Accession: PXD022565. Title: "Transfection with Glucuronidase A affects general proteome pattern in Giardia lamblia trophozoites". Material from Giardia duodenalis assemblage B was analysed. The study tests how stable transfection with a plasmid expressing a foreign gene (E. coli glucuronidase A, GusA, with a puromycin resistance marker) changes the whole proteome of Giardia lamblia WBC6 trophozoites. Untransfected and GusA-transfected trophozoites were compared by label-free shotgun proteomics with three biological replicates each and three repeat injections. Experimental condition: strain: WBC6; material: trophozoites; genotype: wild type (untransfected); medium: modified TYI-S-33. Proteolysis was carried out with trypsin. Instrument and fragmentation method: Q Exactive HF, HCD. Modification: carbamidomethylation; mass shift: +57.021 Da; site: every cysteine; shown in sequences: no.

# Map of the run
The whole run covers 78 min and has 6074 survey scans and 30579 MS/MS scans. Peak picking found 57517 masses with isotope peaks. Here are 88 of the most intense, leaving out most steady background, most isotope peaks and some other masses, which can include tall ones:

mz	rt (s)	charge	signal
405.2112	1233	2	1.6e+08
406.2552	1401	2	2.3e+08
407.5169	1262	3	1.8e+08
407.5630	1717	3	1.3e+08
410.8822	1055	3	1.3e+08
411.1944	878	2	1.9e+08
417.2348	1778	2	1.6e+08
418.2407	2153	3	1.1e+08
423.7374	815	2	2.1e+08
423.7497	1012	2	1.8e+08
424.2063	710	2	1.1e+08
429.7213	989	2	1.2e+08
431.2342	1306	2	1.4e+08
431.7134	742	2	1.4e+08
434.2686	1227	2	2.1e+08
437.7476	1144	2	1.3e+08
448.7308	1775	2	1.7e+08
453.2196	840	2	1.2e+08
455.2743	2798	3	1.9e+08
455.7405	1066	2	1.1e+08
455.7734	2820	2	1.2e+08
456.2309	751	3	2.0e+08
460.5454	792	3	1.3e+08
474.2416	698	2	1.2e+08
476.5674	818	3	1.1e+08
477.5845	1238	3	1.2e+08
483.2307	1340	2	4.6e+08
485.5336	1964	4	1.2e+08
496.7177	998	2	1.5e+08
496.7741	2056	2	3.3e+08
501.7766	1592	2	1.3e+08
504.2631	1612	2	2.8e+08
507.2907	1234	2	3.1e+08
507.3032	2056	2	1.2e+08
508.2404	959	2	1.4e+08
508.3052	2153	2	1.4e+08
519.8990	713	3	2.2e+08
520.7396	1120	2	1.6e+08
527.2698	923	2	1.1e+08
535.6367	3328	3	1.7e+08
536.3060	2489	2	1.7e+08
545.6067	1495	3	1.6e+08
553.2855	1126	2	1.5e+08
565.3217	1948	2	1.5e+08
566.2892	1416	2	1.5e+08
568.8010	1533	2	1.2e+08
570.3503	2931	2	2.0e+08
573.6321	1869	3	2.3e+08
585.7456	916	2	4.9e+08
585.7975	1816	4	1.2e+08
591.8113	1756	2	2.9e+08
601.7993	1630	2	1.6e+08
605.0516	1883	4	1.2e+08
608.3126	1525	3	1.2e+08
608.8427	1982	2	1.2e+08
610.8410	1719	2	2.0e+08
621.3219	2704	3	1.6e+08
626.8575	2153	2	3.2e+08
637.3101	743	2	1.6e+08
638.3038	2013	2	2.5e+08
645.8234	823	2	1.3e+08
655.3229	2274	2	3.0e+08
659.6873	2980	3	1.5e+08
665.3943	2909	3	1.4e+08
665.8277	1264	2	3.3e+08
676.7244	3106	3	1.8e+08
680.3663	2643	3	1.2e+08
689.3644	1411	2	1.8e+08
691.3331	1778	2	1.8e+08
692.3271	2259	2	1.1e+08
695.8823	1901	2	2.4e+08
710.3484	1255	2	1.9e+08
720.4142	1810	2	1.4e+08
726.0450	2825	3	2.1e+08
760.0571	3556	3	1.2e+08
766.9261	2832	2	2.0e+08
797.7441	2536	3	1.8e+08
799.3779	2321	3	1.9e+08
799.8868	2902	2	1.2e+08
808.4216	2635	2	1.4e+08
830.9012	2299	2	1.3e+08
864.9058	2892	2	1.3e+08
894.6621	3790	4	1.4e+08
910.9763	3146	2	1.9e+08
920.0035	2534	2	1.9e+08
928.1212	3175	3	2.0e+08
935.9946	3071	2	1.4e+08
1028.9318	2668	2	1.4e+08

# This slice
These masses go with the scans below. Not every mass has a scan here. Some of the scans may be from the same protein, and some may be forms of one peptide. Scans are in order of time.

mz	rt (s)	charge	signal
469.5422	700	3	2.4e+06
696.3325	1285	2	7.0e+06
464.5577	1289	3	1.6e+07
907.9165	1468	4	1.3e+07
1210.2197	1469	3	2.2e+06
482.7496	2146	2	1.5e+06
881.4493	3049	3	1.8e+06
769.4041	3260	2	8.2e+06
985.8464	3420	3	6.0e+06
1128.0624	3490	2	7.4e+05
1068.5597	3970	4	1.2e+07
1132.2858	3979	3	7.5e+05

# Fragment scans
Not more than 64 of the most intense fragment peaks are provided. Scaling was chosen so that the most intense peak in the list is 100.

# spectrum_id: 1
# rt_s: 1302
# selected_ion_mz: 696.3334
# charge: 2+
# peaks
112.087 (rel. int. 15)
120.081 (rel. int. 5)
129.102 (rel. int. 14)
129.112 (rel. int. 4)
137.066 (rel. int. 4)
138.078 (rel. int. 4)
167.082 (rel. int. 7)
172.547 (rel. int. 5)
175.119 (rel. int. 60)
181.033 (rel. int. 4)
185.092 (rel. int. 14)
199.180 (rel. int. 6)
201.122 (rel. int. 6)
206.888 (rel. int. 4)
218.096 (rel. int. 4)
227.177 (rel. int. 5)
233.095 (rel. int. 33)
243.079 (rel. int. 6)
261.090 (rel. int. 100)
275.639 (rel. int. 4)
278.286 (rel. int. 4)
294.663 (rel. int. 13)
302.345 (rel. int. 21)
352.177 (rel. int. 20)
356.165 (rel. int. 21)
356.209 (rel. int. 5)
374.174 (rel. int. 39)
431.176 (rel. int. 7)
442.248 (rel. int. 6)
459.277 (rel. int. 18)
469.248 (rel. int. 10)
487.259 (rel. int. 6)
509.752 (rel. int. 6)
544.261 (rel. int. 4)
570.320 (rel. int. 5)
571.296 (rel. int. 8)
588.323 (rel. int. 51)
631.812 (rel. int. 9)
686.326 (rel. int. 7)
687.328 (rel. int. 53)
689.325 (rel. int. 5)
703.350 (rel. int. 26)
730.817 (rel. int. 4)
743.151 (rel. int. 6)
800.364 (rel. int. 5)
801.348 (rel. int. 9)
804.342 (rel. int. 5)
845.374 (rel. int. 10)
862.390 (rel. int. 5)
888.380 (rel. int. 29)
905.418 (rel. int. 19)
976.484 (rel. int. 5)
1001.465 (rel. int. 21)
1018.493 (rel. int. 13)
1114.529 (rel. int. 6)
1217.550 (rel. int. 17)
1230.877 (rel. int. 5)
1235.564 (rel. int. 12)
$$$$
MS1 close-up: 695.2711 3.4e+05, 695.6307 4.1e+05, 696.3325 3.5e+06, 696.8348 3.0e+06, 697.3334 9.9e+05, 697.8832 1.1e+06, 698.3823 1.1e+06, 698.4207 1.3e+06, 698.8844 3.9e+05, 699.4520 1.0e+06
ID: EMILSDDEGARR
Chance of being right: 99%
Alternative assignments: n/a
Identified fragments: 175.119 [y1], 459.277 [y4], 588.323 [y5], 703.350 [y6], 352.177 [y6++], 905.418 [y8], 1018.493 [y9], 509.752 [y9++], 631.812 [y11++], 261.090 [b2], 374.174 [b3], 487.259 [b4], 689.325 [b6], 804.342 [b7], 1217.550 [b11], 442.248 [y4-NH3], 571.296 [y5-NH3], 686.326 [y6-NH3], 800.364 [y7-H2O], 801.348 [y7-NH3], 888.380 [y8-NH3], 1001.465 [y9-NH3], 243.079 [b2-H2O], 356.165 [b3-H2O], 469.248 [b4-H2O], 233.095 [a2], 687.328 [prec-H2O++], 199.180 [int. IL-CO], 201.122 [int. LS], 227.177 [int. IL], 431.176 [int. LSDD], 112.087 [immonium R-NH3], 129.112 [immonium R]

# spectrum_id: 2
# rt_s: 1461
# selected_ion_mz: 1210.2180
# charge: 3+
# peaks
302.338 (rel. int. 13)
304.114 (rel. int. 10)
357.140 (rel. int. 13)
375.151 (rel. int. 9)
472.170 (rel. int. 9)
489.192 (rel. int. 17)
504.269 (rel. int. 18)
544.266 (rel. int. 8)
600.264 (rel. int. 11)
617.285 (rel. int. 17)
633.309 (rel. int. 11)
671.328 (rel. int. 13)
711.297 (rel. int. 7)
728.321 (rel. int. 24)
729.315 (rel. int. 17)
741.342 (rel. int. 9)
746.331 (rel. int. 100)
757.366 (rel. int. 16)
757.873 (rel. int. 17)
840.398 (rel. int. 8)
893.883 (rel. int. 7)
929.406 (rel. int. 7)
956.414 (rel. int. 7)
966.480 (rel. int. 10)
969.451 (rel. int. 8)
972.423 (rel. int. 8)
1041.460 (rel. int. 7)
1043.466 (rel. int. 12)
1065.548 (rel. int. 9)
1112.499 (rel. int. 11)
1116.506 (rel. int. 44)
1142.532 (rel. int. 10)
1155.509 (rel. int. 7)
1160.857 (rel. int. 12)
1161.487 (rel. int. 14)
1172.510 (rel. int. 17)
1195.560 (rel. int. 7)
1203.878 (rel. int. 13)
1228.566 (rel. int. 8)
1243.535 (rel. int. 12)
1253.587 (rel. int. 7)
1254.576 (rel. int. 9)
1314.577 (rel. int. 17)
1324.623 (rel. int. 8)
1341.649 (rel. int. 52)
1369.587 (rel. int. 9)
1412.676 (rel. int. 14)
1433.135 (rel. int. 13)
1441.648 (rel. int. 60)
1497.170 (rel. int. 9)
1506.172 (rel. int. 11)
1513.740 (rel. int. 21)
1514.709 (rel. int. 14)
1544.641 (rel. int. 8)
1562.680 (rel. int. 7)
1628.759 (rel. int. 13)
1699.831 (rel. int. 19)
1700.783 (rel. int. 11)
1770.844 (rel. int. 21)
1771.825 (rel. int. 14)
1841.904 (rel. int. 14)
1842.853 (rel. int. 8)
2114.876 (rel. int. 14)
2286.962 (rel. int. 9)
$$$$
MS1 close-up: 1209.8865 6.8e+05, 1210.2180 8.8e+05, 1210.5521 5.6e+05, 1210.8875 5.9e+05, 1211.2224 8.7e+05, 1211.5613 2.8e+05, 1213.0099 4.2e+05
ID: SDTANKEPEAEAATENQAAADTAPKPEQEEKVEE via the M+1 peak
Chance of being right: 99%
Alternative assignments: n/a
Identified fragments: 504.269 [y4], 633.309 [y5], 1116.506 [y9], 1341.649 [y11], 671.328 [y11++], 1412.676 [y12], 1513.740 [y13], 757.366 [y13++], 1628.759 [y14], 1699.831 [y15], 1770.844 [y16], 1841.904 [y17], 1228.566 [y23++], 1441.648 [y27++], 1506.172 [y28++], 1142.532 [y32+++], 304.114 [b3], 375.151 [b4], 489.192 [b5], 617.285 [b6], 746.331 [b7], 972.423 [b9], 1043.466 [b10], 1172.510 [b11], 1243.535 [b12], 1314.577 [b13], 1544.641 [b15], 893.883 [b17++], 929.406 [b18++], 2114.876 [b21], 2286.962 [b23], 1562.680 [b30++], 1324.623 [y11-NH3], 1433.135 [y27-NH3++], 1497.170 [y28-H2O++], 357.140 [b4-H2O], 472.170 [b5-NH3], 600.264 [b6-NH3], 728.321 [b7-H2O], 729.315 [b7-NH3], 956.414 [b19-NH3++], 1203.878 [prec-H2O+++], 741.342 [int. PEQEEK], 757.873 [y13++ 13C]

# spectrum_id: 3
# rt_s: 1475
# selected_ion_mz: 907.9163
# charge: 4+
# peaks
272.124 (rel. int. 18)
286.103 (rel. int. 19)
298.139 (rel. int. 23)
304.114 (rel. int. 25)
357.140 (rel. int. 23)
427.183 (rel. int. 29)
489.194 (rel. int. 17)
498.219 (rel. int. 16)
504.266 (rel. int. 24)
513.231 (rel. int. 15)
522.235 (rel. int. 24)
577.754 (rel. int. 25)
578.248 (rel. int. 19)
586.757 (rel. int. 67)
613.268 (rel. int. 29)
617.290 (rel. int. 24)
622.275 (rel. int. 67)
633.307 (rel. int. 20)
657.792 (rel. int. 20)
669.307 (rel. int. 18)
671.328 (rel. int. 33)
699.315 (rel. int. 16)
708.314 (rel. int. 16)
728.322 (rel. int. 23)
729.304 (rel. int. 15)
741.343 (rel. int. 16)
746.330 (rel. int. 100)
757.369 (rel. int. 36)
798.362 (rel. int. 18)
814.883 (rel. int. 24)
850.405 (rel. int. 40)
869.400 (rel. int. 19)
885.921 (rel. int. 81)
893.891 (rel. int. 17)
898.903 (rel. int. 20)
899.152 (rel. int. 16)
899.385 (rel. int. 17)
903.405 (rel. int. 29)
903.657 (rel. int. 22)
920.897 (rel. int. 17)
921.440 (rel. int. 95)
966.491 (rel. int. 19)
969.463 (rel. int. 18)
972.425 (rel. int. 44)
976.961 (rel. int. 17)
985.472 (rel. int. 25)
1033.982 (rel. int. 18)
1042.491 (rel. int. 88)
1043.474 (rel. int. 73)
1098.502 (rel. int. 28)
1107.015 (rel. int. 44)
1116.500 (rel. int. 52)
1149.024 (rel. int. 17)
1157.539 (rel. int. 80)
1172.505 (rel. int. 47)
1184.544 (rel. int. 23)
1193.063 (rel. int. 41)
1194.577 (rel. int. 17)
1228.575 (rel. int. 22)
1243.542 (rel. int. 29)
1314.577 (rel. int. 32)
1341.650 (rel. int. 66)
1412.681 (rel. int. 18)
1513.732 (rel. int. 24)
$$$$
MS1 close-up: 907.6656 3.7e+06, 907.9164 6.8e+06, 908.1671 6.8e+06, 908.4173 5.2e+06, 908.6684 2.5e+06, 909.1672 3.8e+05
ID: SDTANKEPEAEAATENQAAADTAPKPEQEEKVEE via the M+1 peak
Chance of being right: 99%
Alternative assignments: n/a
Identified fragments: 504.266 [y4], 633.307 [y5], 1116.500 [y9], 1341.650 [y11], 671.328 [y11++], 1412.681 [y12], 1513.732 [y13], 757.369 [y13++], 814.883 [y14++], 850.405 [y15++], 885.921 [y16++], 921.440 [y17++], 985.472 [y18++], 1042.491 [y19++], 1107.015 [y20++], 1157.539 [y21++], 1193.063 [y22++], 1228.575 [y23++], 304.114 [b3], 489.194 [b5], 617.290 [b6], 746.330 [b7], 972.425 [b9], 522.235 [b10++], 1172.505 [b11], 586.757 [b11++], 1243.542 [b12], 622.275 [b12++], 1314.577 [b13], 657.792 [b13++], 708.314 [b14++], 893.891 [b17++], 1098.502 [y9-H2O], 976.961 [y18-NH3++], 1033.982 [y19-NH3++], 1149.024 [y21-NH3++], 1184.544 [y22-NH3++], 286.103 [b3-H2O], 357.140 [b4-H2O], 728.322 [b7-H2O], 729.304 [b7-NH3], 513.231 [b10-H2O++], 577.754 [b11-H2O++], 578.248 [b11-NH3++], 613.268 [b12-H2O++], 699.315 [b14-H2O++], 920.897 [b18-NH3++], 903.405 [prec-NH3++++], 272.124 [int. AEA], 298.139 [int. PEA], 427.183 [int. EPEA], 498.219 [int. PEAEA], 741.343 [int. PEQEEK], 903.657 [prec-NH3++++ 13C]

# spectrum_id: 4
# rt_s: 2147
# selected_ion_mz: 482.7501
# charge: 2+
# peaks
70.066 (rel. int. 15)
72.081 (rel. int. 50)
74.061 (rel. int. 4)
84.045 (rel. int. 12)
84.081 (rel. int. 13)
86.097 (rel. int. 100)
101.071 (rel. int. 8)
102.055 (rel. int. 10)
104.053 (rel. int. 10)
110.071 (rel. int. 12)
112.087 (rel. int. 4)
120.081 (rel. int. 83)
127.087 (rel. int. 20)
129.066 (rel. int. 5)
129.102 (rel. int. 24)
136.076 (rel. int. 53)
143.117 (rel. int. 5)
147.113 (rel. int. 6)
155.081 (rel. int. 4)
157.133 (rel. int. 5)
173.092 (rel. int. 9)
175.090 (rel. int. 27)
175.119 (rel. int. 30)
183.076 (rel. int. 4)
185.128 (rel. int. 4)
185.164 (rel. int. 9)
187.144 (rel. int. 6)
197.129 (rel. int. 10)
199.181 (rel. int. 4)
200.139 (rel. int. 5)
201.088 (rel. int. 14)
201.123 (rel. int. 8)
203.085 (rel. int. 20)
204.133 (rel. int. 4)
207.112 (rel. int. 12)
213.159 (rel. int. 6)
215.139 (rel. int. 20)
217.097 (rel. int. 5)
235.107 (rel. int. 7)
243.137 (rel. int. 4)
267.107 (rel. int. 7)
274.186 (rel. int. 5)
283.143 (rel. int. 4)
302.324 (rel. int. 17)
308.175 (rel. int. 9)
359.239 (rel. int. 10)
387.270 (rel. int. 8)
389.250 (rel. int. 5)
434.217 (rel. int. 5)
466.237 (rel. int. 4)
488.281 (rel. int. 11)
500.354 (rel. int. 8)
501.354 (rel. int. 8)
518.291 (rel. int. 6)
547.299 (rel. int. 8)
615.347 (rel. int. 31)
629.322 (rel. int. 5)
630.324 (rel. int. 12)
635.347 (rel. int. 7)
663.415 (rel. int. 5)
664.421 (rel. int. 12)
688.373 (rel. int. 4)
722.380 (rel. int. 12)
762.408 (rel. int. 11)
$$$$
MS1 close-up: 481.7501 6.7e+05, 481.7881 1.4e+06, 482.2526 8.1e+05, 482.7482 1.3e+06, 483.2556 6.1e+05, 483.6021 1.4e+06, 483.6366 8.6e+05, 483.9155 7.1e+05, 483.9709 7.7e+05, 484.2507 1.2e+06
ID: AMFPELTR
Chance of being right: 99%
Alternative assignments: n/a
Identified fragments: 175.119 [y1], 389.250 [y3], 518.291 [y4], 615.347 [y5], 308.175 [y5++], 762.408 [y6], 203.085 [b2], 175.090 [a2], 187.144 [int. LT-CO], 197.129 [int. LT-H2O], 215.139 [int. LT], 70.066 [immonium P], 74.061 [immonium T], 84.045 [immonium E-H2O], 86.097 [immonium L/I], 102.055 [immonium E], 104.053 [immonium M], 112.087 [immonium R-NH3], 120.081 [immonium F]

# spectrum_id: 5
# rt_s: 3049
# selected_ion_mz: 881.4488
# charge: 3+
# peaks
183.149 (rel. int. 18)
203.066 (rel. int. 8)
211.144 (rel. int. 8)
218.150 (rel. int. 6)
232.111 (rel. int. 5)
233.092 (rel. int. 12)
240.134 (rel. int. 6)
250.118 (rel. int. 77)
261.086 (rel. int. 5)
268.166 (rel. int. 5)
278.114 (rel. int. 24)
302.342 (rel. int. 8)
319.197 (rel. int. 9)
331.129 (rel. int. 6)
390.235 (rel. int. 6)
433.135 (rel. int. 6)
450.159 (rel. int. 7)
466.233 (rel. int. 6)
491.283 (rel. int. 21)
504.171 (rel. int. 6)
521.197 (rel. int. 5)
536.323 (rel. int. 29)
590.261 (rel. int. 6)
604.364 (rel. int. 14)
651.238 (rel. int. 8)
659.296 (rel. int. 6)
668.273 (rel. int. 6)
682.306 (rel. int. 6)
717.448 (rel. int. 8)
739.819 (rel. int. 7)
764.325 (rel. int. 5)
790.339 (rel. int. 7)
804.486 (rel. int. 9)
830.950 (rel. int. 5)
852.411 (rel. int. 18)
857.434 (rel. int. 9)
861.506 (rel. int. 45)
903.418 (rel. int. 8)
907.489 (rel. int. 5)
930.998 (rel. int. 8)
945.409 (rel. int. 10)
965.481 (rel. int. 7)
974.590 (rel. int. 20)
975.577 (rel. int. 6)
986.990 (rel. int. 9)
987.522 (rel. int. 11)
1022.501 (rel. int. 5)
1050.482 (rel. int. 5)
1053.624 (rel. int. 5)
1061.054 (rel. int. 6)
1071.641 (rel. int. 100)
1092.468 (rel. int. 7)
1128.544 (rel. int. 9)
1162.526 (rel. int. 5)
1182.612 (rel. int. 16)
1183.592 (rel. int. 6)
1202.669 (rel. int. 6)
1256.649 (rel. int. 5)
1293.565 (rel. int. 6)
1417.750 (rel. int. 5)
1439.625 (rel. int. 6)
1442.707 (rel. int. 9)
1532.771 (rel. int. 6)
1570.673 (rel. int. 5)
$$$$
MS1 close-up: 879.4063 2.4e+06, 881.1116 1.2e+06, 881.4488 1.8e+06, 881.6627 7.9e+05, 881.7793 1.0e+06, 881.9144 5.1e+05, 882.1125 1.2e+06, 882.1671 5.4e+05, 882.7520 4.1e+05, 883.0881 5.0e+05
ID: NYGDAFLAEKDTNMPLGSLITATAK via the M+1 peak
Chance of being right: 99%
Alternative assignments: n/a
Identified fragments: 218.150 [y2], 319.197 [y3], 390.235 [y4], 491.283 [y5], 604.364 [y6], 717.448 [y7], 804.486 [y8], 861.506 [y9], 974.590 [y10], 1071.641 [y11], 536.323 [y11++], 1202.669 [y12], 1417.750 [y14], 1532.771 [y15], 830.950 [y16++], 930.998 [y18++], 987.522 [y19++], 1061.054 [y20++], 1182.612 [y23++], 278.114 [b2], 450.159 [b4], 521.197 [b5], 668.273 [b6], 1439.625 [b13], 1570.673 [b14], 1053.624 [y11-H2O], 261.086 [b2-NH3], 433.135 [b4-NH3], 504.171 [b5-NH3], 651.238 [b6-NH3], 764.325 [b7-NH3], 250.118 [a2], 183.149 [int. PL-CO], 211.144 [int. PL], 268.166 [int. PLG]

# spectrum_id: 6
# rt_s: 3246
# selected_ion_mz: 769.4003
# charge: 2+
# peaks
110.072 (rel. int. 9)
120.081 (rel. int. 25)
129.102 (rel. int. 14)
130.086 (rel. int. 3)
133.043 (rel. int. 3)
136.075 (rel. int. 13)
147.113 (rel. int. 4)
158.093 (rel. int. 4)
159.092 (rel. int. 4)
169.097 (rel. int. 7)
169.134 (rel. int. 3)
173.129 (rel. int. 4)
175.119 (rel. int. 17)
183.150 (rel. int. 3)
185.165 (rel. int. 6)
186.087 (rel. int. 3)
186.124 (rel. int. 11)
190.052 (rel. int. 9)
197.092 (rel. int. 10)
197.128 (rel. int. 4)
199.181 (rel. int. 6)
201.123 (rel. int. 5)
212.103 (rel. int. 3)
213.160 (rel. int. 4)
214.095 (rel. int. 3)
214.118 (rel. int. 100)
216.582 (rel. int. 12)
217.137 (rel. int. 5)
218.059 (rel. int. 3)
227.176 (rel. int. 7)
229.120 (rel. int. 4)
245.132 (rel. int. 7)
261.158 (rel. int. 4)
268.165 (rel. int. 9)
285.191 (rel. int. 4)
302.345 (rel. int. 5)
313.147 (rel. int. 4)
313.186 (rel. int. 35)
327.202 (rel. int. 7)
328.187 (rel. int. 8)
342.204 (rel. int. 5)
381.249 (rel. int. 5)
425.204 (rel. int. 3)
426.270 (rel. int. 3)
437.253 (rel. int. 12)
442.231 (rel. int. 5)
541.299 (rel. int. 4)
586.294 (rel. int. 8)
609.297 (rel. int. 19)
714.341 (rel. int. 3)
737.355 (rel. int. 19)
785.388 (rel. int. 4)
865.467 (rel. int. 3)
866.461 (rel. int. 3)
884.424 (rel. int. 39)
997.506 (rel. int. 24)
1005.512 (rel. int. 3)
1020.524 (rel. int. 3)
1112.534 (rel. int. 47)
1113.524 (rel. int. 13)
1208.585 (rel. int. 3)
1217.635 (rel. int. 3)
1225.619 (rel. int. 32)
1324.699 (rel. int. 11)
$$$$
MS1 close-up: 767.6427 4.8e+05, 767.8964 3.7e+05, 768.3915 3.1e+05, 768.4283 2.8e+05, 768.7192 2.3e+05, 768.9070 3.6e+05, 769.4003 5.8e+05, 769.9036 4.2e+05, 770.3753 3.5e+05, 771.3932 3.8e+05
ID: VNVLDLFQGDYVR
Chance of being right: 99%
Alternative assignments: n/a
Identified fragments: 175.119 [y1], 437.253 [y3], 609.297 [y5], 737.355 [y6], 884.424 [y7], 997.506 [y8], 1112.534 [y9], 1225.619 [y10], 1324.699 [y11], 214.118 [b2], 313.186 [b3], 426.270 [b4], 541.299 [b5], 158.093 [y1-NH3], 1208.585 [y10-NH3], 197.092 [b2-NH3], 186.124 [a2], 285.191 [a3], 185.165 [int. VL-CO], 186.087 [int. QG], 201.123 [int. LD-CO], 213.160 [int. VL], 229.120 [int. LD], 261.158 [int. LF], 327.202 [int. NVL], 328.187 [int. VLD], 342.204 [int. LDL], 442.231 [int. NVLD], 120.081 [immonium F], 136.075 [immonium Y]

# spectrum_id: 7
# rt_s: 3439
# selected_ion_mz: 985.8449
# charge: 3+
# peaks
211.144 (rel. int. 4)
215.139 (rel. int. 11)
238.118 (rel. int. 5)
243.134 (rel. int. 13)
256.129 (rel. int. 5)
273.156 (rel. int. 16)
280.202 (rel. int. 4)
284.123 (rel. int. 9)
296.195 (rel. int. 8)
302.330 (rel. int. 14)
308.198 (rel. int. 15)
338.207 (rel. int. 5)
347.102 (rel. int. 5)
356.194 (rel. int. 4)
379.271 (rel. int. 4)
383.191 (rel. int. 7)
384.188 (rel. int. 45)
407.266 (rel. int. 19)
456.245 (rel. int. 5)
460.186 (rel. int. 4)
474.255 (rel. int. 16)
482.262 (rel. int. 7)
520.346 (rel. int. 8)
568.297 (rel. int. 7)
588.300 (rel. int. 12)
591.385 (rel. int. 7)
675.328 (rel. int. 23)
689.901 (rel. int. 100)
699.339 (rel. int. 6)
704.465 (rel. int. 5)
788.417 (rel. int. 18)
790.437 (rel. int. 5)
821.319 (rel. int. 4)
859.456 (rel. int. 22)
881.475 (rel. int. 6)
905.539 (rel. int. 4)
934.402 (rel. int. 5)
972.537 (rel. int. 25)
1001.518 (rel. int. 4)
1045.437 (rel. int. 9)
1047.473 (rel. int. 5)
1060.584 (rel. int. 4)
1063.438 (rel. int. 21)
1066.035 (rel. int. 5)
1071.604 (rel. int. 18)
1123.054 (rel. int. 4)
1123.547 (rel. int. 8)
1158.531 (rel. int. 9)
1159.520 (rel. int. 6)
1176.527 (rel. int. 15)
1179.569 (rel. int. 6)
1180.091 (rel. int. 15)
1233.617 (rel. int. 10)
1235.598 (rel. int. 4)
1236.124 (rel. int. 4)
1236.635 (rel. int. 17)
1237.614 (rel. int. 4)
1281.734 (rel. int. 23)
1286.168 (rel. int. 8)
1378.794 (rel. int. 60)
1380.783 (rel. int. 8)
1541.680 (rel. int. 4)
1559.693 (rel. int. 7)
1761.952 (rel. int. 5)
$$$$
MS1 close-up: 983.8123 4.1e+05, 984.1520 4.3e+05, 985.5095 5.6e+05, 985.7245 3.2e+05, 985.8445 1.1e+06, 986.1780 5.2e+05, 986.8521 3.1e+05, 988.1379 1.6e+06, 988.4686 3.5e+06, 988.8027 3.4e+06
ID: unknown

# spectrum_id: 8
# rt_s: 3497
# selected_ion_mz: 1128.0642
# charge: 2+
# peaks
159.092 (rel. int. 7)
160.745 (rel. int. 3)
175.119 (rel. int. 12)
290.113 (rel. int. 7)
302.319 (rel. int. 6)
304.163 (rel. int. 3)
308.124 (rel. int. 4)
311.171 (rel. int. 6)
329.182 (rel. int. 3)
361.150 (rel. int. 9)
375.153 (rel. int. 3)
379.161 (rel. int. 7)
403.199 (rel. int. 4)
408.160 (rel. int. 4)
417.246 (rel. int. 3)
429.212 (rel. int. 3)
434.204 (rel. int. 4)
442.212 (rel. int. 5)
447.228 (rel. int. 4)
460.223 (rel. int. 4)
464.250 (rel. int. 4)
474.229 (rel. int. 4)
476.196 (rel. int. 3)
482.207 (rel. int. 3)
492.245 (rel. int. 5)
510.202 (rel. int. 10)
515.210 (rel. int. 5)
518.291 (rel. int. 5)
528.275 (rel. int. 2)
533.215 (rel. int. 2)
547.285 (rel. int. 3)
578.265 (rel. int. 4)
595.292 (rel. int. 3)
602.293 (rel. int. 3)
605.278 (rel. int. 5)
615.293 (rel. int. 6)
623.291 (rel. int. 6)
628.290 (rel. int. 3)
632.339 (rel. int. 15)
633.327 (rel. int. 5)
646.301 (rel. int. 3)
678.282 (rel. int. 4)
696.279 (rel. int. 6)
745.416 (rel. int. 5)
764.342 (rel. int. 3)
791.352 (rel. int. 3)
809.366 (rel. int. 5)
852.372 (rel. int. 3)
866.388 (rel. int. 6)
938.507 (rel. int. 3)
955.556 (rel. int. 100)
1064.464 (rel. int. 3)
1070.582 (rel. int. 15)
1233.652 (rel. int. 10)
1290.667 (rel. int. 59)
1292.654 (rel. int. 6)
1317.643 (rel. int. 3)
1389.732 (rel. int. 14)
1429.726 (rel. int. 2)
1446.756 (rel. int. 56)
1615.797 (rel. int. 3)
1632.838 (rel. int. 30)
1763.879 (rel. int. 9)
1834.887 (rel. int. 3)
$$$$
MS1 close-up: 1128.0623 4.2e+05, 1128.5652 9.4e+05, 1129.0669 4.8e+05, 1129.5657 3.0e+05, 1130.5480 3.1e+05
ID: IGYSAMWGVGYDPLINTLER
Chance of being right: 99%
Alternative assignments: n/a
Identified fragments: 175.119 [y1], 304.163 [y2], 417.246 [y3], 518.291 [y4], 632.339 [y5], 745.416 [y6], 955.556 [y8], 1070.582 [y9], 1233.652 [y10], 1290.667 [y11], 1389.732 [y12], 1446.756 [y13], 1632.838 [y14], 1763.879 [y15], 492.245 [b5], 623.291 [b6], 809.366 [b7], 866.388 [b8], 1429.726 [y13-NH3], 1615.797 [y14-NH3], 403.199 [b4-H2O], 474.229 [b5-H2O], 605.278 [b6-H2O], 791.352 [b7-H2O], 464.250 [a5], 595.292 [a6], 290.113 [int. GYS-H2O], 308.124 [int. GYS], 311.171 [int. INT-H2O], 329.182 [int. INT], 379.161 [int. GYSA], 476.196 [int. SAMW], 159.092 [immonium W]

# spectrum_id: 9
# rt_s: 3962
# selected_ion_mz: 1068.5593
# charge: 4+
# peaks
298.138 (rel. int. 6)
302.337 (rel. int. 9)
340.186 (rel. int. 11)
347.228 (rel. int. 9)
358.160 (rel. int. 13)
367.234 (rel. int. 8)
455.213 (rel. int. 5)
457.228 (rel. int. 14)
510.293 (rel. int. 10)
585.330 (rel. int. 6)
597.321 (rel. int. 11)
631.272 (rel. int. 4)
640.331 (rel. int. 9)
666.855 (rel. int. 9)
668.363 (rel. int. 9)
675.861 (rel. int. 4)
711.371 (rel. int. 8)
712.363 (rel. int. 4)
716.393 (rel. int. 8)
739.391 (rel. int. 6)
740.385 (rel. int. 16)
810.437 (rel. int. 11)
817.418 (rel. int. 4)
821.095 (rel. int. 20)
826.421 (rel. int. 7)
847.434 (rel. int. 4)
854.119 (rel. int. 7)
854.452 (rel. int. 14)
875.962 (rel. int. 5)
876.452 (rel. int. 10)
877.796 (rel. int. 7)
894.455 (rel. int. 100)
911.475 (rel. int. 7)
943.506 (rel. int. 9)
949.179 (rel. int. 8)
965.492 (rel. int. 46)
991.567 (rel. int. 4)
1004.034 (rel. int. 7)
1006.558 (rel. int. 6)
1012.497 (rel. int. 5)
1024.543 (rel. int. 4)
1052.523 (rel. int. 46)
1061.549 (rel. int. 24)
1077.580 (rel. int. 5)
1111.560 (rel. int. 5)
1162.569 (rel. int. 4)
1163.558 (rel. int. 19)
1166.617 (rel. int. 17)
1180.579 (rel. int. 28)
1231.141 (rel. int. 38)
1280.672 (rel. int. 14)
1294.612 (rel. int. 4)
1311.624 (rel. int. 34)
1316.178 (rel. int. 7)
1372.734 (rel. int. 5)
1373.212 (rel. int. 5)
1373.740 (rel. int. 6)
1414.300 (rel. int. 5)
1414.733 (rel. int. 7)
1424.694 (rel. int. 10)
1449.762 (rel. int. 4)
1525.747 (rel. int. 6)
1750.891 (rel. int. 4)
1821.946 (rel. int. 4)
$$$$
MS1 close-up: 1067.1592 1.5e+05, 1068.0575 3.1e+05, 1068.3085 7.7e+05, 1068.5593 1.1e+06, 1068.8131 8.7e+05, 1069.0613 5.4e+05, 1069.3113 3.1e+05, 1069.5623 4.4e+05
ID: VEEVKPPVIEETVSDVAGKDPLEVALTLMQSAPEASYTVK via the M+2 peak
Chance of being right: 99%
Alternative assignments: n/a
Identified fragments: 347.228 [y3], 510.293 [y4], 597.321 [y5], 668.363 [y6], 894.455 [y8], 965.492 [y9], 1052.523 [y10], 1180.579 [y11], 1311.624 [y12], 1424.694 [y13], 1525.747 [y14], 358.160 [b3], 457.228 [b4], 585.330 [b5], 675.861 [b12++], 826.421 [b15++], 1750.891 [b16], 875.962 [b16++], 1821.946 [b17], 911.475 [b17++], 1004.034 [b19++], 1061.549 [b20++], 740.385 [b21+++], 1166.617 [b22++], 1231.141 [b23++], 821.095 [b23+++], 1280.672 [b24++], 854.119 [b24+++], 1316.178 [b25++], 877.796 [b25+++], 1372.734 [b26++], 949.179 [b27+++], 876.452 [y8-H2O], 1162.569 [y11-H2O], 1163.558 [y11-NH3], 1294.612 [y12-NH3], 666.855 [b12-H2O++], 716.393 [b13-H2O++], 817.418 [b15-H2O++], 1414.733 [b27-NH3++], 298.138 [int. APE], 340.186 [int. PLE], 455.213 [int. DPLE], 854.452 [b24+++ 13C]

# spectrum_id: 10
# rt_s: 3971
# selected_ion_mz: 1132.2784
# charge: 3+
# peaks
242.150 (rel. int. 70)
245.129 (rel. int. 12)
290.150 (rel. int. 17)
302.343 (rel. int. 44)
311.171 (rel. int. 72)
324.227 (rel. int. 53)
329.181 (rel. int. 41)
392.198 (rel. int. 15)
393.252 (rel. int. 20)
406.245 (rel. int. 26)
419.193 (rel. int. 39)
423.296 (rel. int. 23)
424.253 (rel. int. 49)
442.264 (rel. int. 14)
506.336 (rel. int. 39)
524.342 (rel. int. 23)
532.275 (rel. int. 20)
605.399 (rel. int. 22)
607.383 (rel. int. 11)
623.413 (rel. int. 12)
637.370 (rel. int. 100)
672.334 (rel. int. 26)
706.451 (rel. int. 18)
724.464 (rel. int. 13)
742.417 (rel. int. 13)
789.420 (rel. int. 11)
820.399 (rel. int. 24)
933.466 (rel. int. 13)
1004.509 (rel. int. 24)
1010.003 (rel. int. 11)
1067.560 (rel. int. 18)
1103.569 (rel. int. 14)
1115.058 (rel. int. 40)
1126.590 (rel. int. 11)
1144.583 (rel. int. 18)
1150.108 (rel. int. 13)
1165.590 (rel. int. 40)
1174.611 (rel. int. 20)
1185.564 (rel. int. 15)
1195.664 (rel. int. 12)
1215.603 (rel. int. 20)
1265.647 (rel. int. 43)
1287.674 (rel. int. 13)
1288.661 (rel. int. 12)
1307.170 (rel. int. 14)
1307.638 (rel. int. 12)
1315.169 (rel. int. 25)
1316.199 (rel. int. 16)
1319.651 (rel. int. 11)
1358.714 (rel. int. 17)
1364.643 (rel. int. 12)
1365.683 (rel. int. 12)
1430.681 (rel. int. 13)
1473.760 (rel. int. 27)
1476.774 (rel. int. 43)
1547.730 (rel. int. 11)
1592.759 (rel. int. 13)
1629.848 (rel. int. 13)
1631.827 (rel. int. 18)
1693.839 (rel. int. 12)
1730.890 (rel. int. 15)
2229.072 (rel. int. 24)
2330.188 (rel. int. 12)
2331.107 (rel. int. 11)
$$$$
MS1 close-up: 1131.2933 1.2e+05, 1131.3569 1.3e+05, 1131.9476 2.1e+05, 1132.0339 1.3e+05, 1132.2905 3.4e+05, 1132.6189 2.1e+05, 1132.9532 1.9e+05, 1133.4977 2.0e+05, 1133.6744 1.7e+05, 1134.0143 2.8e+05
ID: unidentified

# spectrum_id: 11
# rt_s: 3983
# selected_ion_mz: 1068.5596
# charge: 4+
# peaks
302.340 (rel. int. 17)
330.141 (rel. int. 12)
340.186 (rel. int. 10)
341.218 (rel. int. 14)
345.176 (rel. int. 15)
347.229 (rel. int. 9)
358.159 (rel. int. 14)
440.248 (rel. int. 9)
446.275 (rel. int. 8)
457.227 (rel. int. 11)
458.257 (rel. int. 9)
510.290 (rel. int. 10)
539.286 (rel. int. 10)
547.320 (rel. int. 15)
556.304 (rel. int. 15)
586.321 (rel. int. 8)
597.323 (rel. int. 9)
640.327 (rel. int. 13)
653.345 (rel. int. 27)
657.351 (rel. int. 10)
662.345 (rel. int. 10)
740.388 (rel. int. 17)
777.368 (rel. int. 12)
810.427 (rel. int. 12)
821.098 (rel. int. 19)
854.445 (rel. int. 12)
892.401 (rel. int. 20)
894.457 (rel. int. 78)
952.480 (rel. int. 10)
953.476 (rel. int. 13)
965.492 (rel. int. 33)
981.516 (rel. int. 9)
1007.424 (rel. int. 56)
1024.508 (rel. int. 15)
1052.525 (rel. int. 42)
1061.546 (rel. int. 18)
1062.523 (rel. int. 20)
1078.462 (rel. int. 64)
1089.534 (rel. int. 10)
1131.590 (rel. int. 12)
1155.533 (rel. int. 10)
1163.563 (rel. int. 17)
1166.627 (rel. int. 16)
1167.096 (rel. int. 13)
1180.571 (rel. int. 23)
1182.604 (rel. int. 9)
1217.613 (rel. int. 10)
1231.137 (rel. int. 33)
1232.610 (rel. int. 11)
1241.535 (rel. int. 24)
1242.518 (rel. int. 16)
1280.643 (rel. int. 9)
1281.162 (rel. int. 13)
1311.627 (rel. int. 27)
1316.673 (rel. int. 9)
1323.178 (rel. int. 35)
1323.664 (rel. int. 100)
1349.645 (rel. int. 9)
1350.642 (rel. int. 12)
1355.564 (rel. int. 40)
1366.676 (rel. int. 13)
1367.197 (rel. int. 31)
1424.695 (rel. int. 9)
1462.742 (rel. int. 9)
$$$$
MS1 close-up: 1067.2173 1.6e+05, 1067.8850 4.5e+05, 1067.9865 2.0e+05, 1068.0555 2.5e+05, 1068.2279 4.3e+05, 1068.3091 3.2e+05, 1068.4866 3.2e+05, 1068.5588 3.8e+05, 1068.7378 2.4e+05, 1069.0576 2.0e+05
ID: VEEVKPPVIEETVSDVAGKDPLEVALTLMQSAPEASYTVK via the M+2 peak
Chance of being right: 90%
Alternative assignments: n/a
Identified fragments: 347.229 [y3], 510.290 [y4], 597.323 [y5], 894.457 [y8], 965.492 [y9], 1052.525 [y10], 1180.571 [y11], 1311.627 [y12], 1424.695 [y13], 1367.197 [y26++], 358.159 [b3], 457.227 [b4], 1061.546 [b20++], 740.388 [b21+++], 1166.627 [b22++], 1231.137 [b23++], 821.098 [b23+++], 1163.563 [y11-NH3], 340.186 [int. PLE]

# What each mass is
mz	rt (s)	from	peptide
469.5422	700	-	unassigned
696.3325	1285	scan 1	EMILSDDEGARR
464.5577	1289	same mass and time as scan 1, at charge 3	EMILSDDEGARR
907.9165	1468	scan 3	SDTANKEPEAEAATENQAAADTAPKPEQEEKVEE via the M+1 peak
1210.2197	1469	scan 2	SDTANKEPEAEAATENQAAADTAPKPEQEEKVEE via the M+1 peak
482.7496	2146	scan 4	AMFPELTR
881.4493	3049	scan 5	NYGDAFLAEKDTNMPLGSLITATAK via the M+1 peak
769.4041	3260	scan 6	VNVLDLFQGDYVR
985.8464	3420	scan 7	unassigned
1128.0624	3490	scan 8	IGYSAMWGVGYDPLINTLER
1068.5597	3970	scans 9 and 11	VEEVKPPVIEETVSDVAGKDPLEVALTLMQSAPEASYTVK via the M+2 peak
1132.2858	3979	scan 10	unassigned